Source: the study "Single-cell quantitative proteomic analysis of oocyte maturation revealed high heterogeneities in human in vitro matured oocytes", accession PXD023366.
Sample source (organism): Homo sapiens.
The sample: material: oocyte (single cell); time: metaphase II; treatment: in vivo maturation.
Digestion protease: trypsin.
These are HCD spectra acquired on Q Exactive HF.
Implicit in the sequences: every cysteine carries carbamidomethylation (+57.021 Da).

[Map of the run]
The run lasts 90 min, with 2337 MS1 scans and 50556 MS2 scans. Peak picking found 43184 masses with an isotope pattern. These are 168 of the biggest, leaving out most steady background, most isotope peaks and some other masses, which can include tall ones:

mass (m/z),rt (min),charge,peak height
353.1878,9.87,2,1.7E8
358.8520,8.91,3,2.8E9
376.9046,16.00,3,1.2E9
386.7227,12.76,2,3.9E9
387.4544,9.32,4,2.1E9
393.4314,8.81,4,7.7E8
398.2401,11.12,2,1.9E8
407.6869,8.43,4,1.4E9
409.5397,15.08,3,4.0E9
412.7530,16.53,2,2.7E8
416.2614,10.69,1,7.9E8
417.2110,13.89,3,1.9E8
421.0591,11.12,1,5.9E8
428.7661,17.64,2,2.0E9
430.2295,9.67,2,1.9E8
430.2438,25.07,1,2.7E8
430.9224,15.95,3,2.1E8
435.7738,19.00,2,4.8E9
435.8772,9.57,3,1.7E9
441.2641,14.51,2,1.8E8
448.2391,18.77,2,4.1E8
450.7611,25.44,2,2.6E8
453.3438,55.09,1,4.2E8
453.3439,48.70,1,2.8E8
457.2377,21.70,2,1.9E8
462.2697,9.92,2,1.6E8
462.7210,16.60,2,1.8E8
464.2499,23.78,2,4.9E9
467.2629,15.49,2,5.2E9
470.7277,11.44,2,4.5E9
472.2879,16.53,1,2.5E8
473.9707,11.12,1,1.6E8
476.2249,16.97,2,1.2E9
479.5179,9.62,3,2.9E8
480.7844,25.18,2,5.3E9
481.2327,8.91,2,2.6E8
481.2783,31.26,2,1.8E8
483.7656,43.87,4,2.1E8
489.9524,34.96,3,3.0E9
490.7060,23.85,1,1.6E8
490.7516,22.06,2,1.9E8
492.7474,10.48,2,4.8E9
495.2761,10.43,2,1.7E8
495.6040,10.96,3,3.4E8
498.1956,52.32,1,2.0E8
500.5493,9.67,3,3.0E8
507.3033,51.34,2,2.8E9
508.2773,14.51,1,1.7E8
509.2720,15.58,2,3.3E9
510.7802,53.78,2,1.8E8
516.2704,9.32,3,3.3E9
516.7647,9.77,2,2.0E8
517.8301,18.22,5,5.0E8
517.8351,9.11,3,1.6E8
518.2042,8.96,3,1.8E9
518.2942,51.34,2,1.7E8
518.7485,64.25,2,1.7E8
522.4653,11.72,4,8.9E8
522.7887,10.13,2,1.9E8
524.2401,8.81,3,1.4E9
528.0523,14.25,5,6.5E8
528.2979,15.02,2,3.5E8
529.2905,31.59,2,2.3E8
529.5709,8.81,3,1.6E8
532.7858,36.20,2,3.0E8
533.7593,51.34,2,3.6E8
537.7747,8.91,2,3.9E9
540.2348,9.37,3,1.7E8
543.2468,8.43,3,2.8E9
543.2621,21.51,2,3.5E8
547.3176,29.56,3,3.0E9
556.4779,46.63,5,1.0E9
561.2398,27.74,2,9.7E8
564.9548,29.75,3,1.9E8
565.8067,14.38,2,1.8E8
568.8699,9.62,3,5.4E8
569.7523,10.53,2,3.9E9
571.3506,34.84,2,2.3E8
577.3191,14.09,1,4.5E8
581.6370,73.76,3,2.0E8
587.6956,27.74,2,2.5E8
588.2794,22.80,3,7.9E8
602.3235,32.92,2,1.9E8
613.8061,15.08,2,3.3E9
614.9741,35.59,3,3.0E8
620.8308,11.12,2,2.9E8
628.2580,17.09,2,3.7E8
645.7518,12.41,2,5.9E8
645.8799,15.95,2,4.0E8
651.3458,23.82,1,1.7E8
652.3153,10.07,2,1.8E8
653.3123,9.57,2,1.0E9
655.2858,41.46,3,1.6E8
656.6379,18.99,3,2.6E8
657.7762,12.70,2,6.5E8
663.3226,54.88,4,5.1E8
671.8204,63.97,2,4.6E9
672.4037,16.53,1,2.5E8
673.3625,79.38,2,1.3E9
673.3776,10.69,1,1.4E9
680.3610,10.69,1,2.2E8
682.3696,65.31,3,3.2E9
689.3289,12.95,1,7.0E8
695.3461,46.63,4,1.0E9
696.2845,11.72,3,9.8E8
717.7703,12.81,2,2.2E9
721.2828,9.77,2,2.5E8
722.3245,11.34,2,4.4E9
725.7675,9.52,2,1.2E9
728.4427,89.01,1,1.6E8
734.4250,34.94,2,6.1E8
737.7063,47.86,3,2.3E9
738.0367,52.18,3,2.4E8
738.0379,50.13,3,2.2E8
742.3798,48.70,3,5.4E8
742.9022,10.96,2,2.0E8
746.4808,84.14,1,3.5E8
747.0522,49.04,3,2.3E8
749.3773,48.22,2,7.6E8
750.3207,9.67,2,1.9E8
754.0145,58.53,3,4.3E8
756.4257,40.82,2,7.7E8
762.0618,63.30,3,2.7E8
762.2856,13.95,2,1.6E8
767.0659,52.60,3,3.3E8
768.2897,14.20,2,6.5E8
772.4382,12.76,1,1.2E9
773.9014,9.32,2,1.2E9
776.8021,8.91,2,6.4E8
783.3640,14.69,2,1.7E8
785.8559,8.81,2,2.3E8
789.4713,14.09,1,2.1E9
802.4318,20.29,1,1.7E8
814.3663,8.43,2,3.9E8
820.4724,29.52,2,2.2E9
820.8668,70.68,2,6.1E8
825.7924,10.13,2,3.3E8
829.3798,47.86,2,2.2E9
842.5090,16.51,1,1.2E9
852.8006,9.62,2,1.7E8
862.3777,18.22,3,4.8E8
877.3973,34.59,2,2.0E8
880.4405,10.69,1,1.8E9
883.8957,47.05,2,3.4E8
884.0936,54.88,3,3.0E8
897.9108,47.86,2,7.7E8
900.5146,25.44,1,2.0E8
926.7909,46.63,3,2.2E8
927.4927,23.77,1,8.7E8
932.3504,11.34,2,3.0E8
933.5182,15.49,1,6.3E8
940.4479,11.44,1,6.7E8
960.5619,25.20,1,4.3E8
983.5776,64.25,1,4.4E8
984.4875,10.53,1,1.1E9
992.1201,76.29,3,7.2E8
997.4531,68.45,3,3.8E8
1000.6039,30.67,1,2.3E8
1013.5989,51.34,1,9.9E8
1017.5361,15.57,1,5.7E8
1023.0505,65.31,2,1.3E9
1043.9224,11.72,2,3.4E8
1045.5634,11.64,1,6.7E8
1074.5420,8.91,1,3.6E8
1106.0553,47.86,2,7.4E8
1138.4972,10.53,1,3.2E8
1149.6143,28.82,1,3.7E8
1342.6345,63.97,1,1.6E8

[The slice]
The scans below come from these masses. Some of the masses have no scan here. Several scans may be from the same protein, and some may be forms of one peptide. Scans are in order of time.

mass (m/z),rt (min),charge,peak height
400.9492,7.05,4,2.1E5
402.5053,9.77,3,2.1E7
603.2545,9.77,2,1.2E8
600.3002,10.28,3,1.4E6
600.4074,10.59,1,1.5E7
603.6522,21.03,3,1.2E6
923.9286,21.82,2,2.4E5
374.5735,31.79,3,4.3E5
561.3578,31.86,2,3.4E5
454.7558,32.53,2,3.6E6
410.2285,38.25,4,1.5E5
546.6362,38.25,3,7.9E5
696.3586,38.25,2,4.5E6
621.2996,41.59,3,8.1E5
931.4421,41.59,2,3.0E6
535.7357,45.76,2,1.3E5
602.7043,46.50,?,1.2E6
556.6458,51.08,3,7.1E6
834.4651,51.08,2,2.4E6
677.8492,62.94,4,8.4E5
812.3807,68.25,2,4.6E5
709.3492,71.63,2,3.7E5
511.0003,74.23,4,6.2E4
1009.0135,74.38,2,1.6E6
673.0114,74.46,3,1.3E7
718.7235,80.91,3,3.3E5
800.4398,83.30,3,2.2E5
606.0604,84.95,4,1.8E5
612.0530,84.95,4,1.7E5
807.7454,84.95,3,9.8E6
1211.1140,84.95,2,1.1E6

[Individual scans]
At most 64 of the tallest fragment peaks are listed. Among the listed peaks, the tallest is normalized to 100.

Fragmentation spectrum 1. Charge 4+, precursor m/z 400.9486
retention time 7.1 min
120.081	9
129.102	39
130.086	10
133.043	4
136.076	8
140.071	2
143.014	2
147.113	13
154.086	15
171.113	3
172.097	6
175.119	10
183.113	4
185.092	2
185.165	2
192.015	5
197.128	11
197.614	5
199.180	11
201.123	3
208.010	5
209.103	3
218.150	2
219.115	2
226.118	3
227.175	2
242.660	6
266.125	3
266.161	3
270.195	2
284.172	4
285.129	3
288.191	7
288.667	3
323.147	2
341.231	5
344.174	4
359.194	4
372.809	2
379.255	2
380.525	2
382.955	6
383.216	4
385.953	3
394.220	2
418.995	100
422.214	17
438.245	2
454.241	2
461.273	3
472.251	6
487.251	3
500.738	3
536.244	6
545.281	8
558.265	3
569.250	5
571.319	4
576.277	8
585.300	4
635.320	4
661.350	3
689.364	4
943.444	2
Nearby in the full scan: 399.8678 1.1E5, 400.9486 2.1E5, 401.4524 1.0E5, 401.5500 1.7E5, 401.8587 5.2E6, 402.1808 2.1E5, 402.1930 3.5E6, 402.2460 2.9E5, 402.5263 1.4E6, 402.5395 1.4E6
Peptide candidates:
1. RLAEDDKDGVM[Oxidation]AHK	90%
Source protein: Ubiquitin carboxyl-terminal hydrolase 9X (USP9X, Q93008) (or a close relative)
Interpreted peaks: [(129.10, "y1-H2O"), (130.09, "y1-NH3"), (147.11, "y1"), (266.16, "y2-H2O"), (270.20, "b2"), (284.17, "y2"), (341.23, "b3"), (438.25, "y4-CH4SO"), (500.74, "b9(2+)"), (585.30, "b5"), (943.44, "b8")]

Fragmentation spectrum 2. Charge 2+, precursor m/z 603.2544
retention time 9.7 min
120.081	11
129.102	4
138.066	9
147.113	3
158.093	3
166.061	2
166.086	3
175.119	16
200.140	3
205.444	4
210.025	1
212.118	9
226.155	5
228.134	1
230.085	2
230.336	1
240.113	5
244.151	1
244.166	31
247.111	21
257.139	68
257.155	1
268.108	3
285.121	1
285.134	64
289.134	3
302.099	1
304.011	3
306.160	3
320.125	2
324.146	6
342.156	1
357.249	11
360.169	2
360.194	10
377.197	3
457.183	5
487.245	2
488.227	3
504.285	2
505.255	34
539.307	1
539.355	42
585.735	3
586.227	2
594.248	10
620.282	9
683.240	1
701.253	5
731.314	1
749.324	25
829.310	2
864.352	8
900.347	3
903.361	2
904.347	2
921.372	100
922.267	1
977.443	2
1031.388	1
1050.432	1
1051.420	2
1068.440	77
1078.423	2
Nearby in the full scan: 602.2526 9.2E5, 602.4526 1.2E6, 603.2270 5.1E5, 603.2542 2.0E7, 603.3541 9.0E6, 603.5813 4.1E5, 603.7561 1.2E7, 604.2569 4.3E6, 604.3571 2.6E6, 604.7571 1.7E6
Peptide candidates:
1. HFGDEDQAMR	99%
Source protein: NACHT, LRR and PYD domains-containing protein 2 (NLRP2, Q9NX02) (or a close relative)
Interpreted peaks: [(120.08, "immonium F"), (158.09, "y1-NH3"), (175.12, "y1"), (257.14, "a2"), (285.13, "b2"), (289.13, "y2-NH3"), (302.10, "GDE internal"), (306.16, "y2"), (320.13, "FGD internal"), (324.15, "b3-H2O"), (342.16, "b3"), (360.17, "y3-NH3"), (377.20, "y3"), (457.18, "b4"), (487.25, "y4-H2O"), (488.23, "y4-NH3"), (505.26, "y4"), (586.23, "b5"), (594.25, "prec-H2O(2+)"), (620.28, "y5"), (683.24, "b6-H2O"), (701.25, "b6"), (731.31, "y6-H2O"), (749.32, "y6"), (829.31, "b7"), (864.35, "y7"), (900.35, "b8"), (903.36, "y8-H2O"), (904.35, "y8-NH3"), (921.37, "y8"), (1031.39, "b9"), (1050.43, "y9-H2O"), (1051.42, "y9-NH3"), (1068.44, "y9")]

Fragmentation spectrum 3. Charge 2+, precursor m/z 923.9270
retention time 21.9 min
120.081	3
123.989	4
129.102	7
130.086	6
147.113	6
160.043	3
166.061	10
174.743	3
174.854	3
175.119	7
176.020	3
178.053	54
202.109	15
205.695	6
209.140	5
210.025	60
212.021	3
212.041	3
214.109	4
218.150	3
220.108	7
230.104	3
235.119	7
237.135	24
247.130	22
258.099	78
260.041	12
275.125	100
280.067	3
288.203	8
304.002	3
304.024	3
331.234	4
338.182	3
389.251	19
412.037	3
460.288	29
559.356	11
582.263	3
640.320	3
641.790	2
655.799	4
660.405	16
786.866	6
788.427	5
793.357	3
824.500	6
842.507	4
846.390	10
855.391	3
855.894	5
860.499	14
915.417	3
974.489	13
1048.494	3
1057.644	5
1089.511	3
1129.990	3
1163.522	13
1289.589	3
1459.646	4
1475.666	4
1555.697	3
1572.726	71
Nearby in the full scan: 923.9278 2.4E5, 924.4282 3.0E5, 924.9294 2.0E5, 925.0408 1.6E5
Peptide candidates:
1. HHPWAERPSSHDFMI	90%
Source protein: NACHT, LRR and PYD domains-containing protein 2 (NLRP2, Q9NX02)
Interpreted peaks: [(120.08, "immonium F"), (247.13, "a2"), (275.13, "b2"), (640.32, "PWAER internal"), (786.87, "y13(2+)"), (846.39, "y14-H2O(2+)"), (855.39, "y14(2+)"), (855.89, "y14(2+) 13C"), (915.42, "prec-NH3(2+)"), (1089.51, "y9"), (1289.59, "y11"), (1475.67, "y12"), (1555.70, "y13-NH3"), (1572.73, "y13")]

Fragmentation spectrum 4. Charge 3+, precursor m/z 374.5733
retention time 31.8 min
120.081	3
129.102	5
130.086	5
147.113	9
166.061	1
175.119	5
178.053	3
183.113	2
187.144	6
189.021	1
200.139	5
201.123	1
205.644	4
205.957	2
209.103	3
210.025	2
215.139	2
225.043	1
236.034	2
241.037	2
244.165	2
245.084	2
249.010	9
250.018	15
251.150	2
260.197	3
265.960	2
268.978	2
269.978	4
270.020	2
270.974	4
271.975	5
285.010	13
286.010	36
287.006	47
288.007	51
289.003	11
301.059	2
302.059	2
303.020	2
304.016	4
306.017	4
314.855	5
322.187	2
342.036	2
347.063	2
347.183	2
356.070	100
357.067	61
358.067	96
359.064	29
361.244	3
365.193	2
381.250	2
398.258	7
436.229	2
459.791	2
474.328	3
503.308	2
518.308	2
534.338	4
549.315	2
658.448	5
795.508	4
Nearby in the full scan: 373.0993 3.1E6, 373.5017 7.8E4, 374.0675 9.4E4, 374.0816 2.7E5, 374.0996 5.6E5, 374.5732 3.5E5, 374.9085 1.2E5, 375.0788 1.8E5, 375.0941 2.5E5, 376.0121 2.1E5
Peptide candidates:
1. VNIHAIITLK	90%
Source protein: Leucine-rich repeat-containing protein 40 (LRRC40, Q9H9A6)
Interpreted peaks: [(129.10, "y1-H2O"), (130.09, "y1-NH3"), (147.11, "y1"), (260.20, "y2"), (361.24, "y3"), (398.26, "y7(2+)"), (474.33, "y4"), (503.31, "y9-NH3(2+)"), (658.45, "y6"), (795.51, "y7")]

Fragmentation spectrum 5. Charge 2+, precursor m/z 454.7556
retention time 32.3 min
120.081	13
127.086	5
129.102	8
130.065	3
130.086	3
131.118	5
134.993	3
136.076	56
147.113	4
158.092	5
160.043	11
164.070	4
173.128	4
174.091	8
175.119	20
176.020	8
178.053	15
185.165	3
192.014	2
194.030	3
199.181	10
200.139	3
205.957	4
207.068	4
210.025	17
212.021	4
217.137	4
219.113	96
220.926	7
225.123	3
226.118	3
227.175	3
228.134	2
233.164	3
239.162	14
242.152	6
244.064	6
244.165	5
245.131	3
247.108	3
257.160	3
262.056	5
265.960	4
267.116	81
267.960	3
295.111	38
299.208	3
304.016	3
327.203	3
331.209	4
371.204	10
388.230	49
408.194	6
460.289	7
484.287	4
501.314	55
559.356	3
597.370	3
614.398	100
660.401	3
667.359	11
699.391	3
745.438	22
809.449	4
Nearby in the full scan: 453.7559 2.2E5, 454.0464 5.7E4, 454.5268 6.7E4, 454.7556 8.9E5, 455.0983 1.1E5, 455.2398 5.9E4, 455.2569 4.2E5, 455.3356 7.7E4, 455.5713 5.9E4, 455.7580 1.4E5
Peptide candidates:
1. YMLLGGVR	99%
Source protein: Developmental pluripotency-associated protein 3 (DPPA3, Q6W0C5)
Interpreted peaks: [(136.08, "immonium Y"), (158.09, "y1-NH3"), (175.12, "y1"), (199.18, "LL-CO internal"), (217.14, "ML-CO internal"), (227.18, "LL internal"), (228.13, "LGG internal"), (245.13, "ML internal"), (257.16, "y2-NH3"), (267.12, "a2"), (295.11, "b2"), (327.20, "LGGV internal"), (331.21, "y3"), (371.20, "y4-NH3"), (388.23, "y4"), (408.19, "b3"), (484.29, "y5-NH3"), (501.31, "y5"), (597.37, "y6-NH3"), (614.40, "y6"), (745.44, "y7")]

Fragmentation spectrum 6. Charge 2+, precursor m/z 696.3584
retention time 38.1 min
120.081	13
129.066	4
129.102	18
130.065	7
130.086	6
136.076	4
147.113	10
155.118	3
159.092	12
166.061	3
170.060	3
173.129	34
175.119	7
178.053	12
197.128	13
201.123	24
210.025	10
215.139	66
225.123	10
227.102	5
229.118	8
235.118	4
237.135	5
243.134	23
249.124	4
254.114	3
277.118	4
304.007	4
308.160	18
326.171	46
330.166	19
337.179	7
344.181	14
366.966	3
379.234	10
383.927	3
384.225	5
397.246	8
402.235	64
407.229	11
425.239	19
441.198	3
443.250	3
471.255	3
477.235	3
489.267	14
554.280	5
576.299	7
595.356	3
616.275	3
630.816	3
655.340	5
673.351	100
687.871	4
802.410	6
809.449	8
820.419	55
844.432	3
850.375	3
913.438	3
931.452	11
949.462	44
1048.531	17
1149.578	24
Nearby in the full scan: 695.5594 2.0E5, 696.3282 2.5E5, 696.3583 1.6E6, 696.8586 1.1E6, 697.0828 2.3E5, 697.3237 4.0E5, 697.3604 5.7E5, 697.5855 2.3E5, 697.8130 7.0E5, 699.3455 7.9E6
Peptide candidates:
1. EITVEFPSSPGTK	99%
Source protein: Zona pellucida sperm-binding protein 2 (ZP2, Q05996)
Interpreted peaks: [(120.08, "immonium F"), (129.10, "y1-H2O"), (130.09, "y1-NH3"), (147.11, "y1"), (173.13, "TV-CO internal"), (201.12, "TV internal"), (215.14, "a2"), (225.12, "b2-H2O"), (229.12, "VE internal"), (243.13, "b2"), (249.12, "EF-CO internal"), (277.12, "EF internal"), (326.17, "b3-H2O"), (330.17, "TVE internal"), (337.18, "y7(2+)"), (344.18, "b3"), (384.23, "y4-H2O"), (402.24, "y4"), (425.24, "b4-H2O"), (443.25, "b4"), (471.26, "y5-H2O"), (477.24, "TVEF internal"), (489.27, "y5"), (554.28, "b5-H2O"), (576.30, "y6"), (655.34, "y7-H2O"), (673.35, "y7"), (802.41, "y8-H2O"), (820.42, "y8"), (931.45, "y9-H2O"), (949.46, "y9"), (1048.53, "y10"), (1149.58, "y11")]

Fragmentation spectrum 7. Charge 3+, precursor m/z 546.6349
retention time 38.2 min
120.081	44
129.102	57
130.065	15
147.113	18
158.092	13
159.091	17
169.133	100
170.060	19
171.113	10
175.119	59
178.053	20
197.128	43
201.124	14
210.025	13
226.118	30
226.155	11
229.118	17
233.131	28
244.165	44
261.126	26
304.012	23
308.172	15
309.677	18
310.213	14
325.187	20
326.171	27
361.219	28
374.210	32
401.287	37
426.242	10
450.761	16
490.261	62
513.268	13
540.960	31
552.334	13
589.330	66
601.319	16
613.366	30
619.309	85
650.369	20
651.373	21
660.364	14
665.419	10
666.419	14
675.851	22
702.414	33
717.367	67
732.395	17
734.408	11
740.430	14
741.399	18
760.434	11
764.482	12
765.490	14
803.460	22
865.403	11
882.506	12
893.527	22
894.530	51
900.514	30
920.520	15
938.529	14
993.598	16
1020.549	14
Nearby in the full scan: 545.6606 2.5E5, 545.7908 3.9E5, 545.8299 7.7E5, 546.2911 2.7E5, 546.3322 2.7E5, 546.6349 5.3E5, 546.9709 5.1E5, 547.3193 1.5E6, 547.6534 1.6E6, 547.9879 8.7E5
Peptide candidates:
1. RSFARPYFPDLLR	99%
Source protein: Inactive protein-arginine deiminase type-6 (PADI6, Q6TGC4)
Interpreted peaks: [(120.08, "immonium F"), (158.09, "y1-NH3"), (175.12, "y1"), (309.68, "b5(2+)"), (326.17, "PDL internal"), (401.29, "y3"), (513.27, "b8(2+)"), (540.96, "prec-NH3(3+)"), (601.32, "b5-NH3"), (613.37, "y5"), (619.31, "b10(2+)"), (675.85, "b11(2+)"), (732.40, "b12(2+)"), (741.40, "y12(2+)"), (760.43, "y6"), (1020.55, "y8")]

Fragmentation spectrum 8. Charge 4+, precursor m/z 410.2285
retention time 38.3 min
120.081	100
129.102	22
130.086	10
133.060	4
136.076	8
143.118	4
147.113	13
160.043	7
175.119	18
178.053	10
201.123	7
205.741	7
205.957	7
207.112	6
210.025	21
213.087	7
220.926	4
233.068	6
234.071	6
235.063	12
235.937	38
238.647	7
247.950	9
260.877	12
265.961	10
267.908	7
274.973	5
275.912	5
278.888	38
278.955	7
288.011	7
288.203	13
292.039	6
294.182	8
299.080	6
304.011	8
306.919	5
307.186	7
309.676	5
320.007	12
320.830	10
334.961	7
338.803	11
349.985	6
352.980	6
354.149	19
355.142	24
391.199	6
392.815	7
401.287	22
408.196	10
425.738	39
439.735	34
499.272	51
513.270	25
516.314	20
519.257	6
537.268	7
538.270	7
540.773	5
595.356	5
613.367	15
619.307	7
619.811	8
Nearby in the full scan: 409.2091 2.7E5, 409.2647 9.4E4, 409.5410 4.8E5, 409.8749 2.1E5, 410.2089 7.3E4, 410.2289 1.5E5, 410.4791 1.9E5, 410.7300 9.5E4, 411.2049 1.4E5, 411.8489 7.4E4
Same neutral mass as scan 7, at another charge and at about the same time. The peaks in common include that scan's b5(2+), b8(2+), b10(2+), y1, y3 and y5.
Peptide candidates:
1. RSFARPYFPDLLR	99%
Source protein: Inactive protein-arginine deiminase type-6 (PADI6, Q6TGC4)
Interpreted peaks: [(120.08, "immonium F"), (136.08, "immonium Y"), (175.12, "y1"), (288.20, "y2"), (307.19, "y5(2+)"), (309.68, "b5(2+)"), (401.29, "y3"), (439.74, "b7(2+)"), (513.27, "b8(2+)"), (516.31, "y4"), (595.36, "y5-H2O"), (613.37, "y5"), (619.31, "b10(2+)"), (619.81, "b10(2+) 13C")]

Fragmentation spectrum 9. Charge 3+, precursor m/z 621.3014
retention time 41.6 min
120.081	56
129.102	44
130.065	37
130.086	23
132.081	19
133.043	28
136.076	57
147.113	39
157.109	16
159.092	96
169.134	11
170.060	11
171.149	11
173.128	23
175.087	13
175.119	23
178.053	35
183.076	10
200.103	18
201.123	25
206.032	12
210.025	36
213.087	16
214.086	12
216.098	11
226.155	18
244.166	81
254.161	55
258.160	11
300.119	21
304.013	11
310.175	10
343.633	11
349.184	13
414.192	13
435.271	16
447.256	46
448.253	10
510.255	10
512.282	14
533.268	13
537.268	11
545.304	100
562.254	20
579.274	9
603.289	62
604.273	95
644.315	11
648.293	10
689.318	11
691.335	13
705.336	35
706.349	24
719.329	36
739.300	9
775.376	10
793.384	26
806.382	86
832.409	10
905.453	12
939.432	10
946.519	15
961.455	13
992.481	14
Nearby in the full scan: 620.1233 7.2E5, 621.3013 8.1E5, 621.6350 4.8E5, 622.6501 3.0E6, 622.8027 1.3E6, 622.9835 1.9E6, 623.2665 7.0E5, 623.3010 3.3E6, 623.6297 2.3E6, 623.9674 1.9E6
Peptide candidates:
1. LSPDSPLCSVTCPVSSR	99%
Source protein: Zona pellucida sperm-binding protein 2 (ZP2, Q05996)
Interpreted peaks: [(133.04, "immonium C(cam)"), (157.11, "y1-H2O"), (173.13, "a2"), (175.12, "y1"), (201.12, "b2"), (300.12, "SPD internal"), (349.18, "y3"), (448.25, "y4"), (510.26, "PDSPL internal"), (545.30, "y5"), (579.27, "b6-H2O"), (705.34, "y6"), (806.38, "y7"), (905.45, "y8"), (939.43, "b9-H2O"), (992.48, "y9")]

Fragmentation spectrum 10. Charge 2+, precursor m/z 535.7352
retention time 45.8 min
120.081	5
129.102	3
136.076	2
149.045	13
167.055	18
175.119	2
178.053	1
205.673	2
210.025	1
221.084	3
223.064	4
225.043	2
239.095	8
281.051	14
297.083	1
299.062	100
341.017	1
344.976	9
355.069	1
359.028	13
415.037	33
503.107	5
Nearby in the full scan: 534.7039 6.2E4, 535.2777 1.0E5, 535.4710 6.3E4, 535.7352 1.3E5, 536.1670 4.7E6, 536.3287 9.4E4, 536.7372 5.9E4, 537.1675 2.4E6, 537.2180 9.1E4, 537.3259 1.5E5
Peptide candidates: no confident match

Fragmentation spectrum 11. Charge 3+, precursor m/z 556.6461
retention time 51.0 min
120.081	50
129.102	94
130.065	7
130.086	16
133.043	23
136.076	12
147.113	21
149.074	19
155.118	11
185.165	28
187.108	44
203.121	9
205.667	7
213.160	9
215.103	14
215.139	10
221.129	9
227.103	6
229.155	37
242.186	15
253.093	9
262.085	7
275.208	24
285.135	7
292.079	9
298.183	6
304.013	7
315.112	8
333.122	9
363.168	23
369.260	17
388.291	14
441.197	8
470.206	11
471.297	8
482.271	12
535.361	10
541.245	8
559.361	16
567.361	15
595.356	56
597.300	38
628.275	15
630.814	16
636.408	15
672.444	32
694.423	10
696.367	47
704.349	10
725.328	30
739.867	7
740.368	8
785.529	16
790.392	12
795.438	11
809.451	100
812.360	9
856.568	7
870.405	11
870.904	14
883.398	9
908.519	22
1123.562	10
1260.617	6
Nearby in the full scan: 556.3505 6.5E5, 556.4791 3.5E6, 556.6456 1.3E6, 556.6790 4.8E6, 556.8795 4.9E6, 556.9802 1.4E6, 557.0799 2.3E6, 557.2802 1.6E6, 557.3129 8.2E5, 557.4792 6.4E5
Peptide candidates:
1. KGFLLLLASPSACYK	99%
Source protein: Inactive protein-arginine deiminase type-6 (PADI6, Q6TGC4)
Interpreted peaks: [(120.08, "immonium F"), (129.10, "y1-H2O"), (130.09, "y1-NH3"), (133.04, "immonium C(cam)"), (136.08, "immonium Y"), (147.11, "y1"), (363.17, "y6(2+)"), (470.21, "y3"), (541.25, "y4"), (559.36, "b5"), (628.28, "y5"), (672.44, "b6"), (725.33, "y6"), (785.53, "b7"), (812.36, "y7"), (856.57, "b8"), (883.40, "y8")]
Likely interfering peptide: LVRPEVDVMCTAFHDNEETFLKK, charge 5, m/z 556.48; its peaks: b2 213.16, y2 275.21, b3 369.26, y3 388.29, y4 535.36, b5 595.36, y5 636.41, b6 694.42, b7 809.45, b8 908.52, y9 1123.56, y10 1260.62

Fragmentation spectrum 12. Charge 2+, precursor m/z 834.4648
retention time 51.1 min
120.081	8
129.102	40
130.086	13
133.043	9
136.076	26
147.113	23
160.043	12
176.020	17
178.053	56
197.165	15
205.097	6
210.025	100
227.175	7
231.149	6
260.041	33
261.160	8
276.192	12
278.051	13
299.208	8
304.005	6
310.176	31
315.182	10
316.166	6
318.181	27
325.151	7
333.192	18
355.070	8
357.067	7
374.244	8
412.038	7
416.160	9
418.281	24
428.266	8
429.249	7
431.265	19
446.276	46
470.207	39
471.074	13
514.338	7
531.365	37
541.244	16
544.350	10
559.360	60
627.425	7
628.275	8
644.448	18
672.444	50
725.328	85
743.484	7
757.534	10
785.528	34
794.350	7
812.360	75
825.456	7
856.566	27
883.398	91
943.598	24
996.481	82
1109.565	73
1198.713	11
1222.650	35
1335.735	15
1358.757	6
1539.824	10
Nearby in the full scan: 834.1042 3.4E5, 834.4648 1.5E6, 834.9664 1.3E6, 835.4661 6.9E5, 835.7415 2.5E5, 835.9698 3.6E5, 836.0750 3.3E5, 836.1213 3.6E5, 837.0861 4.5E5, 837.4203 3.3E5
The same neutral mass as scan 11, at another charge and at about the same time. The peaks in common include scan 11's b8, y1, y3, y4, y5, y6, y7 and y8.
Peptide candidates:
1. KGFLLLLASPSACYK	99%
Source protein: Inactive protein-arginine deiminase type-6 (PADI6, Q6TGC4)
Interpreted peaks: [(120.08, "immonium F"), (129.10, "y1-H2O"), (130.09, "y1-NH3"), (133.04, "immonium C(cam)"), (136.08, "immonium Y"), (147.11, "y1"), (205.10, "GF internal"), (227.18, "LL internal"), (261.16, "FL internal"), (310.18, "y2"), (315.18, "b3-H2O"), (316.17, "b3-NH3"), (318.18, "GFL internal"), (333.19, "b3"), (374.24, "FLL internal"), (416.16, "PSAC internal"), (418.28, "a4"), (428.27, "b4-H2O"), (429.25, "b4-NH3"), (431.27, "GFLL internal"), (446.28, "b4"), (470.21, "y3"), (531.37, "a5"), (541.24, "y4"), (559.36, "b5"), (628.28, "y5"), (644.45, "a6"), (672.44, "b6"), (725.33, "y6"), (757.53, "a7"), (785.53, "b7"), (794.35, "y7-H2O"), (812.36, "y7"), (825.46, "prec-H2O(2+)"), (856.57, "b8"), (883.40, "y8"), (943.60, "b9"), (996.48, "y9"), (1109.57, "y10"), (1198.71, "b12"), (1222.65, "y11"), (1335.74, "y12"), (1358.76, "b13"), (1539.82, "y14")]

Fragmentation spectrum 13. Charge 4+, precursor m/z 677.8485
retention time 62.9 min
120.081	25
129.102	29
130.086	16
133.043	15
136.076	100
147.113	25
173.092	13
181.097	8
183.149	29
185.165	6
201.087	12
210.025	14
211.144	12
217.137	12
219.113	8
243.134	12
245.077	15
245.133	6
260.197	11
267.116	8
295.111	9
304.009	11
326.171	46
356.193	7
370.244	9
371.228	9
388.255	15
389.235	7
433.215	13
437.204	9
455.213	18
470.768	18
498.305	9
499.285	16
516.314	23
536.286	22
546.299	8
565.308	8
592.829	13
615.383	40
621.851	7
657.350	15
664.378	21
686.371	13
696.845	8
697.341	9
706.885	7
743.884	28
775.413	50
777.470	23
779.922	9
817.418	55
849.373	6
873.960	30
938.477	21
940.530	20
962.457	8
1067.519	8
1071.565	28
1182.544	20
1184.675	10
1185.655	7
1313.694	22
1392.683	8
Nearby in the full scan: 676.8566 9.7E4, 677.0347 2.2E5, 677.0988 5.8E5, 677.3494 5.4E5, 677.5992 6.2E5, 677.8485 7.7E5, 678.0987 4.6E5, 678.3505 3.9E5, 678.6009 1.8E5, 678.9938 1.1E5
Peptide candidates:
1. QKEGYGDALLFDELRADQLLSNGR	90%
Source protein: Inactive protein-arginine deiminase type-6 (PADI6, Q6TGC4)
Interpreted peaks: [(120.08, "b2-H2O(2+)"), (136.08, "immonium Y"), (433.22, "y4"), (546.30, "y5"), (565.31, "y10(2+)"), (621.85, "y11(2+)"), (686.37, "y12(2+)"), (743.88, "y13(2+)"), (817.42, "y14(2+)"), (849.37, "b8"), (873.96, "y15(2+)"), (962.46, "b9")]

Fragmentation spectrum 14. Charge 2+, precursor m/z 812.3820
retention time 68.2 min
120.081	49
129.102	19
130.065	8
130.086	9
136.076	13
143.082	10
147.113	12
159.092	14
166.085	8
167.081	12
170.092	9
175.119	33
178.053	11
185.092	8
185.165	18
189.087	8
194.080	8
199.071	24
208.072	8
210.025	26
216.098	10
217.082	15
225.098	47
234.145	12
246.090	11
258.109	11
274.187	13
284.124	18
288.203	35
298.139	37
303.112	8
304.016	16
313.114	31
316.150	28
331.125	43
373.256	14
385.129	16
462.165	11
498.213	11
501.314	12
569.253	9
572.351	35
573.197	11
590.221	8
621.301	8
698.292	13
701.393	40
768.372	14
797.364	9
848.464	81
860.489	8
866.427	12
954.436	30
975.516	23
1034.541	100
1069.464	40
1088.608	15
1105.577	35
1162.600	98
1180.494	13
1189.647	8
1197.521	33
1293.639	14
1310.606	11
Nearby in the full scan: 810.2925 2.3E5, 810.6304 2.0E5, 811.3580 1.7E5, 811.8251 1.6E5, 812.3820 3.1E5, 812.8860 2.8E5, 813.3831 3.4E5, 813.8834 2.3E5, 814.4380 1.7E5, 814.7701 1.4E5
Peptide candidates:
1. DTNMGAWFEAQVVR	99%
Source protein: E3 ubiquitin-protein ligase UHRF1 (UHRF1, Q96T88)
Interpreted peaks: [(120.08, "immonium F"), (159.09, "immonium W"), (175.12, "y1"), (189.09, "a2"), (199.07, "b2-H2O"), (216.10, "TN internal"), (217.08, "b2"), (246.09, "NM internal"), (274.19, "y2"), (303.11, "NMG internal"), (313.11, "b3-H2O"), (331.13, "b3"), (373.26, "y3"), (462.17, "b4"), (501.31, "y4"), (572.35, "y5"), (573.20, "b6-NH3"), (590.22, "b6"), (701.39, "y6"), (848.46, "y7"), (1034.54, "y8"), (1105.58, "y9"), (1162.60, "y10"), (1293.64, "y11")]

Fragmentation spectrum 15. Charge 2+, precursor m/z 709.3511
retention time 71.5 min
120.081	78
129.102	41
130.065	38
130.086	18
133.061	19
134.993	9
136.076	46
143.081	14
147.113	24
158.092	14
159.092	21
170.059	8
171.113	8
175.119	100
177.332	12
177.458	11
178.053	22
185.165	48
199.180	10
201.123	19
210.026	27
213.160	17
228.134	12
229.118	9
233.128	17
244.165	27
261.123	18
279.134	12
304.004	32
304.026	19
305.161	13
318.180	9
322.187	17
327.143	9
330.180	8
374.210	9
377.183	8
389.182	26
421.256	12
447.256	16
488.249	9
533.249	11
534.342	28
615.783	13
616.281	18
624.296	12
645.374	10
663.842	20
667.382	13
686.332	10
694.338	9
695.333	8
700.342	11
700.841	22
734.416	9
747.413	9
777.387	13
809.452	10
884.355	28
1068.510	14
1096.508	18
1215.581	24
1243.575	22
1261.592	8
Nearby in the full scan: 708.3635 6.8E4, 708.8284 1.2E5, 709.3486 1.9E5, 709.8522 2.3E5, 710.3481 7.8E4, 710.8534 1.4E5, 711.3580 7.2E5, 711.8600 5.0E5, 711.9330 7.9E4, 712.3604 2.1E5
Peptide candidates:
1. LGPCSFAELVFR plus a sodium ion in place of a proton (+21.982 Da), site not determined	40%
2. none of these	60%
Source protein: NACHT, LRR and PYD domains-containing protein 2 (NLRP2, Q9NX02), if the peptide is right
Interpreted peaks: [(120.08, "immonium F"), (158.09, "y1-NH3"), (171.11, "b2"), (175.12, "y1"), (305.16, "y2-NH3"), (322.19, "y2"), (421.26, "y3"), (534.34, "y4"), (615.78, "y10-NH3(2+)"), (616.28, "y10-NH3(2+) 13C"), (624.30, "y10(2+)"), (700.34, "prec-H2O(2+)"), (700.84, "prec-NH3(2+)"), (884.36, "b8"), (1068.51, "a10"), (1096.51, "b10"), (1215.58, "a11"), (1243.58, "b11")]

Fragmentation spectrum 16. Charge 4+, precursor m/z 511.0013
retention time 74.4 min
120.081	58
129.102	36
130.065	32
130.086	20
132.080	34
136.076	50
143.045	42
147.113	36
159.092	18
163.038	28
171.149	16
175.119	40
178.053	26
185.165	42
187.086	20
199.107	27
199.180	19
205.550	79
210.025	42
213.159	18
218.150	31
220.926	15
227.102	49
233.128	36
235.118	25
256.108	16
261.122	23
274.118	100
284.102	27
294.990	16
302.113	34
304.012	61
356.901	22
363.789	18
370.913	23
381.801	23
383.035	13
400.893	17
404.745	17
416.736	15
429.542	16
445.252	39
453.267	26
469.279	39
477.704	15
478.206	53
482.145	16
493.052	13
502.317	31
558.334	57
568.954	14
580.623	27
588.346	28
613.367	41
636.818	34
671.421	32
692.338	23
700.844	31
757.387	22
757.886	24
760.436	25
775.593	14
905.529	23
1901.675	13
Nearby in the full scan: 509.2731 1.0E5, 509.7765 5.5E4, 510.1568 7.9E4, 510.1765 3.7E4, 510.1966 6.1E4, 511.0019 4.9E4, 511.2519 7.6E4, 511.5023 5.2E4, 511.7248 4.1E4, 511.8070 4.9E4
Peptide candidates:
1. DWPELQDDIPHILAQAR + an aluminium ion in place of three protons (+23.958 Da) (site open)	90%
Source protein: NACHT, LRR and PYD domains-containing protein 2 (NLRP2, Q9NX02)
Interpreted peaks: [(159.09, "immonium W"), (175.12, "y1"), (274.12, "a2"), (284.10, "b2-H2O"), (302.11, "b2"), (404.75, "y7(2+)"), (445.25, "y4"), (453.27, "y8(2+)"), (558.33, "y5"), (580.62, "y15(3+)"), (636.82, "y11(2+)"), (671.42, "y6"), (692.34, "y12-NH3(2+)"), (700.84, "y12(2+)"), (757.39, "y13(2+)"), (757.89, "y13(2+) 13C"), (905.53, "y8")]

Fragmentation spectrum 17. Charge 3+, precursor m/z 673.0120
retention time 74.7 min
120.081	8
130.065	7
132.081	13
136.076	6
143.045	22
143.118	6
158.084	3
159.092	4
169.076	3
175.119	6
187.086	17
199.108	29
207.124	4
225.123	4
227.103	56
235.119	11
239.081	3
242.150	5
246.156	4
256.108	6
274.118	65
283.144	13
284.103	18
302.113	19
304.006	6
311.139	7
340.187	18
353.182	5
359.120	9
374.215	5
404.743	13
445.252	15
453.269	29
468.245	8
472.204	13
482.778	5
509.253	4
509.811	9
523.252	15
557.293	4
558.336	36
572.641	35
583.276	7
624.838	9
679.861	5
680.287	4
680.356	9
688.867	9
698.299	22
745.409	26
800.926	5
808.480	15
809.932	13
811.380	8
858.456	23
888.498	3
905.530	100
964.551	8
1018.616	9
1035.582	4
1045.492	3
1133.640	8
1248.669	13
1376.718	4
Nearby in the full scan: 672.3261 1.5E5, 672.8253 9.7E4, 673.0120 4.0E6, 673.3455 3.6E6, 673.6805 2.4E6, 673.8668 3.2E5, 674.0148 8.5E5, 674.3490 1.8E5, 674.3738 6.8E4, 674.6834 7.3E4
Compared with scan 16, the neutral mass is about 23.96 Da lighter. Shared peaks include that scan's b2, y1, y4, y5, y7(2+), y8 and y8(2+). Moved by the same mass, divided by the ion's charge: scan 16's y11(2+) to 624.84, y12(2+) to 688.87, y13(2+) to 745.41, y15(3+) to 572.64.
Peptide candidates:
1. DWPELQDDIPHILAQAR	99%
Source protein: NACHT, LRR and PYD domains-containing protein 2 (NLRP2, Q9NX02)
Interpreted peaks: [(159.09, "immonium W"), (175.12, "y1"), (199.11, "PE-CO internal"), (207.12, "PH-CO internal"), (227.10, "PE internal"), (235.12, "PH internal"), (242.15, "LQ internal"), (246.16, "y2"), (274.12, "a2"), (284.10, "b2-H2O"), (302.11, "b2"), (340.19, "PEL internal"), (359.12, "QDD internal"), (374.22, "y3"), (404.74, "y7(2+)"), (445.25, "y4"), (453.27, "y8(2+)"), (468.25, "PELQ internal"), (472.20, "LQDD internal"), (509.81, "y9(2+)"), (558.34, "y5"), (572.64, "y15(3+)"), (583.28, "PELQD internal"), (624.84, "y11(2+)"), (679.86, "y12-H2O(2+)"), (680.36, "y12-NH3(2+)"), (688.87, "y12(2+)"), (698.30, "PELQDD internal"), (745.41, "y13(2+)"), (800.93, "y14-H2O(2+)"), (808.48, "y7"), (809.93, "y14(2+)"), (858.46, "y15(2+)"), (888.50, "y8-NH3"), (905.53, "y8"), (1018.62, "y9"), (1133.64, "y10"), (1248.67, "y11"), (1376.72, "y12")]

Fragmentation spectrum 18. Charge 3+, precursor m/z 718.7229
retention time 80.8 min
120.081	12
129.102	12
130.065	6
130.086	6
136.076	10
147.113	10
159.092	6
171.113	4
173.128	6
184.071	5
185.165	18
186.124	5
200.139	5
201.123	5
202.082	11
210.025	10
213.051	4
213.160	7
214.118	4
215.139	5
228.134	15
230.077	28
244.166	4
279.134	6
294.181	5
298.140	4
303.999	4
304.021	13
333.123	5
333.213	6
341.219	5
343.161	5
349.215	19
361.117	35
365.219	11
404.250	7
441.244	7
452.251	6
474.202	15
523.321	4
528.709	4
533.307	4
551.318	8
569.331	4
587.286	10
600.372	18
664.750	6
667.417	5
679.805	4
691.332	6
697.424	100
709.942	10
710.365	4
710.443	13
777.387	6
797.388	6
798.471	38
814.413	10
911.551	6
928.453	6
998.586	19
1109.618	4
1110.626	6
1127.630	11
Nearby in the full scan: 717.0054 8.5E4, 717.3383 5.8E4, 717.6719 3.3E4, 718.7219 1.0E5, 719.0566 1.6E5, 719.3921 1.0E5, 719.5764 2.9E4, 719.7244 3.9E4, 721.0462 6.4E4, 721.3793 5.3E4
Peptide candidates:
1. NDMLLNINVESLTPPVASVK	99%
Source protein: Zona pellucida sperm-binding protein 2 (ZP2, Q05996)
Interpreted peaks: [(129.10, "y1-H2O"), (130.09, "y1-NH3"), (147.11, "y1"), (171.11, "VA internal"), (173.13, "SL-CO internal"), (186.12, "NV-CO internal"), (200.14, "LN-CO internal"), (201.12, "SL internal"), (202.08, "a2"), (213.05, "b2-NH3"), (214.12, "NV internal"), (215.14, "LT internal"), (228.13, "LN internal"), (230.08, "b2"), (294.18, "PPV internal"), (333.12, "a3"), (333.21, "y3"), (341.22, "LLN internal"), (343.16, "NVE internal"), (349.22, "y7(2+)"), (361.12, "b3"), (365.22, "PPVA internal"), (404.25, "y4"), (441.24, "NINV internal"), (452.25, "PPVAS internal"), (474.20, "b4"), (551.32, "PPVASV internal"), (587.29, "b5"), (600.37, "y6"), (697.42, "y7"), (797.39, "b7-NH3"), (798.47, "y8"), (814.41, "b7"), (911.55, "y9"), (928.45, "b8"), (998.59, "y10"), (1109.62, "y11-H2O"), (1110.63, "y11-H2O 13C"), (1127.63, "y11")]

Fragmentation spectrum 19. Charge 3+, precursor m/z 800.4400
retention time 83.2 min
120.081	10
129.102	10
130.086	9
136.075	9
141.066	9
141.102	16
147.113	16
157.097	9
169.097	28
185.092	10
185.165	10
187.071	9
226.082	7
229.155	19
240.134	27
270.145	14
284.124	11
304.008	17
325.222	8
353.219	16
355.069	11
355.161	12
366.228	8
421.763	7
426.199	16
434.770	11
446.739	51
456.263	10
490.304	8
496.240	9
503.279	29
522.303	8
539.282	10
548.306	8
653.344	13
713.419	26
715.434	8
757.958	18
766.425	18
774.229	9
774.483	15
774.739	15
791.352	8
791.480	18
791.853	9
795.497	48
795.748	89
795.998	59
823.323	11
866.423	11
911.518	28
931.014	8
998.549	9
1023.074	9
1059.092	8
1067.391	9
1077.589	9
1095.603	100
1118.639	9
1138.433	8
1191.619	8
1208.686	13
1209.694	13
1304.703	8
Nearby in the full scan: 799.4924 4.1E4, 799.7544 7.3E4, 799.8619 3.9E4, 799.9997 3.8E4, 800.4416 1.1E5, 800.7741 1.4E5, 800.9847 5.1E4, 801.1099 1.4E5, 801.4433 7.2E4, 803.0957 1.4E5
Peptide candidates:
1. ADPAALMASLHLLPSPTPNLEIK	98%
Source protein: Retinal dehydrogenase 2 (ALDH1A2, O94788)
Interpreted peaks: [(129.10, "y1-H2O"), (130.09, "y1-NH3"), (147.11, "y1"), (187.07, "b2"), (240.13, "PAA internal"), (284.12, "b3"), (353.22, "PAAL internal"), (355.16, "b4"), (426.20, "b5"), (456.26, "y8(2+)"), (539.28, "b6"), (548.31, "y10(2+)"), (713.42, "y6"), (911.52, "y8"), (931.01, "y17(2+)"), (998.55, "y9"), (1023.07, "y19(2+)"), (1077.59, "y10-H2O"), (1095.60, "y10"), (1191.62, "b12"), (1208.69, "y11"), (1209.69, "y11 13C"), (1304.70, "b13")]

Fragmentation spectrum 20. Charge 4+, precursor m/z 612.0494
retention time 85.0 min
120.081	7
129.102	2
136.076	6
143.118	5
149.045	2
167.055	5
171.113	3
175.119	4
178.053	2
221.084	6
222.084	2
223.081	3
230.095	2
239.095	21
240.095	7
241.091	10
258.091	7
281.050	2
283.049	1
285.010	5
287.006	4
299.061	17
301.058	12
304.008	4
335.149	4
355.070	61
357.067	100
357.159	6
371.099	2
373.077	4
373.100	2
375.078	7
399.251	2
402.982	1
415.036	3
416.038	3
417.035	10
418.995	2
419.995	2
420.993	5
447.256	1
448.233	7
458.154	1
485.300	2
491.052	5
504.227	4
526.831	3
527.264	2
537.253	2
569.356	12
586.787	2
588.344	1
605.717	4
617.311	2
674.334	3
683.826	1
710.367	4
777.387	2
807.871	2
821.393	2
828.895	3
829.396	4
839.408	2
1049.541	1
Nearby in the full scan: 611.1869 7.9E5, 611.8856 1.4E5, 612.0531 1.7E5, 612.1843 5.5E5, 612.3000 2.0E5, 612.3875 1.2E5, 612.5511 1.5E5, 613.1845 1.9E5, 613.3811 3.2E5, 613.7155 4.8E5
Peptide candidates:
1. VAPCVFIPCTQVPLEVYLCR, carrying an aluminium ion in place of three protons (+23.958 Da) at an undetermined site	40%
2. none of these	60%
Source protein: Inactive protein-arginine deiminase type-6 (PADI6, Q6TGC4), if the peptide is right
Interpreted peaks: [(120.08, "immonium F"), (136.08, "immonium Y"), (143.12, "a2"), (171.11, "b2"), (175.12, "y1"), (335.15, "y2"), (448.23, "y3"), (527.26, "b5"), (537.25, "y8(2+)"), (586.79, "y9(2+)"), (674.33, "b6"), (710.37, "y5")]

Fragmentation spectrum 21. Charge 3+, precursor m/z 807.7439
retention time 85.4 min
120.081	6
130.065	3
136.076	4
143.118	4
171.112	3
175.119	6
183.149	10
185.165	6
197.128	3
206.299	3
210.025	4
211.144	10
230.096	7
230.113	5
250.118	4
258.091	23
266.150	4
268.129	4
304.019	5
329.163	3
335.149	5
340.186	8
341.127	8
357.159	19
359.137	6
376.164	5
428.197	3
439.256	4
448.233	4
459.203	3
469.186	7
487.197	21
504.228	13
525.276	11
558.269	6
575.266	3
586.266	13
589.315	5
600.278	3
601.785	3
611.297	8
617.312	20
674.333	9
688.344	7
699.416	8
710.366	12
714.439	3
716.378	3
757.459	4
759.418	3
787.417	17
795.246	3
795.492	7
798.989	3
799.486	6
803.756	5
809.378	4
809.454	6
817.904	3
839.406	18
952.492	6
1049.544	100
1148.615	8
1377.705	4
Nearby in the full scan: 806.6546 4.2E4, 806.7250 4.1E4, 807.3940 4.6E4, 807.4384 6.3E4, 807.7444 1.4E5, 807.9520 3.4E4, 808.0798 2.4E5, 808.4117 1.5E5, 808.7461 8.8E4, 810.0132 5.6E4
Peptide candidates:
1. VAPCVFIPCTQVPLEVYLCR	99%
Source protein: Inactive protein-arginine deiminase type-6 (PADI6, Q6TGC4)
Interpreted peaks: [(120.08, "immonium F"), (136.08, "immonium Y"), (143.12, "a2"), (171.11, "b2"), (175.12, "y1"), (183.15, "IP-CO internal"), (197.13, "VP internal"), (211.14, "IP internal"), (230.10, "PC-CO internal"), (230.11, "TQ internal"), (258.09, "PC internal"), (335.15, "y2"), (340.19, "PLE internal"), (341.13, "PCT-H2O internal"), (357.16, "PCV internal"), (359.14, "PCT internal"), (428.20, "b4"), (439.26, "VPLE internal"), (448.23, "y3"), (487.20, "PCTQ internal"), (504.23, "PCVF internal"), (525.28, "y8(2+)"), (586.27, "PCTQV internal"), (611.30, "y4"), (617.31, "PCVFI internal"), (674.33, "b6"), (710.37, "y5"), (759.42, "a7"), (787.42, "b7"), (817.90, "y13(2+)"), (839.41, "y6"), (952.49, "y7"), (1049.54, "y8"), (1148.62, "y9")]

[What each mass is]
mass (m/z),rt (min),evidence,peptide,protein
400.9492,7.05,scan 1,RLAEDDKDGVM[Oxidation]AHK,USP9X (or a close relative)
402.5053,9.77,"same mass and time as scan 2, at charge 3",HFGDEDQAMR,NLRP2 (or a close relative)
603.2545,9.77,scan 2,HFGDEDQAMR,NLRP2 (or a close relative)
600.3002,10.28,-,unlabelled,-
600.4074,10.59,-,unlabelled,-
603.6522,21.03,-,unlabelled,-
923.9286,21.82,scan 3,HHPWAERPSSHDFMI,NLRP2
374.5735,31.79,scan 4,VNIHAIITLK,LRRC40
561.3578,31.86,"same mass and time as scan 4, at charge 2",VNIHAIITLK,LRRC40
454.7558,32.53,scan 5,YMLLGGVR,DPPA3
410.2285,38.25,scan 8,RSFARPYFPDLLR,PADI6
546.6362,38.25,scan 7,RSFARPYFPDLLR,PADI6
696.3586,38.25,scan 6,EITVEFPSSPGTK,ZP2
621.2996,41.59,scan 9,LSPDSPLCSVTCPVSSR,ZP2
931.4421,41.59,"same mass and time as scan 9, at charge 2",LSPDSPLCSVTCPVSSR,ZP2
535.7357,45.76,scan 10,unlabelled,-
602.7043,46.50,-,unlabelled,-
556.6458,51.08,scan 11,KGFLLLLASPSACYK,PADI6
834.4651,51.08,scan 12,KGFLLLLASPSACYK,PADI6
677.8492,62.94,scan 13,QKEGYGDALLFDELRADQLLSNGR,PADI6
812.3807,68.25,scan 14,DTNMGAWFEAQVVR,UHRF1
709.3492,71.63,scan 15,"LGPCSFAELVFR and a sodium ion in place of a proton (+21.982 Da), position not fixed by the fragments (only a guess)","NLRP2, if the peptide is right"
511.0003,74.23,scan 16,"DWPELQDDIPHILAQAR, carrying an aluminium ion in place of three protons (+23.958 Da) at an undetermined site",NLRP2
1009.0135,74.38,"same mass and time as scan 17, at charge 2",DWPELQDDIPHILAQAR,NLRP2
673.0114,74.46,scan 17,DWPELQDDIPHILAQAR,NLRP2
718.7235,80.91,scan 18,NDMLLNINVESLTPPVASVK,ZP2
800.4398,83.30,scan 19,ADPAALMASLHLLPSPTPNLEIK,ALDH1A2
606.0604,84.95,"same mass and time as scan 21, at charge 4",VAPCVFIPCTQVPLEVYLCR,PADI6
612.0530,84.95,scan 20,"VAPCVFIPCTQVPLEVYLCR and an aluminium ion in place of three protons (+23.958 Da), position not fixed by the fragments (only a guess)","PADI6, if the peptide is right"
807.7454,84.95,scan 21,VAPCVFIPCTQVPLEVYLCR,PADI6
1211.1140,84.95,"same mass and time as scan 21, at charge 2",VAPCVFIPCTQVPLEVYLCR,PADI6

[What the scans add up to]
- Scans 2, 3, 16 and 17: 3 peptides of NACHT, LRR and PYD domains-containing protein 2 (NLRP2, Q9NX02). These scans cover residues 265-281, 371-380 and 1048-1062 of its 1062 residues. 1 of the peptides could also come from a close relative. Scan 15 may belong here too.
- Scans 6, 9 and 18: 3 peptides of Zona pellucida sperm-binding protein 2 (ZP2, Q05996). These scans cover residues 59-71, 470-489 and 623-639 of its 745 residues.
- Scans 7, 8, 11, 12, 13 and 21: 4 peptides of Inactive protein-arginine deiminase type-6 (PADI6, Q6TGC4). These scans cover residues 302-321, 498-512, 518-541 and 607-619 of its 694 residues. Scan 20 may belong here too.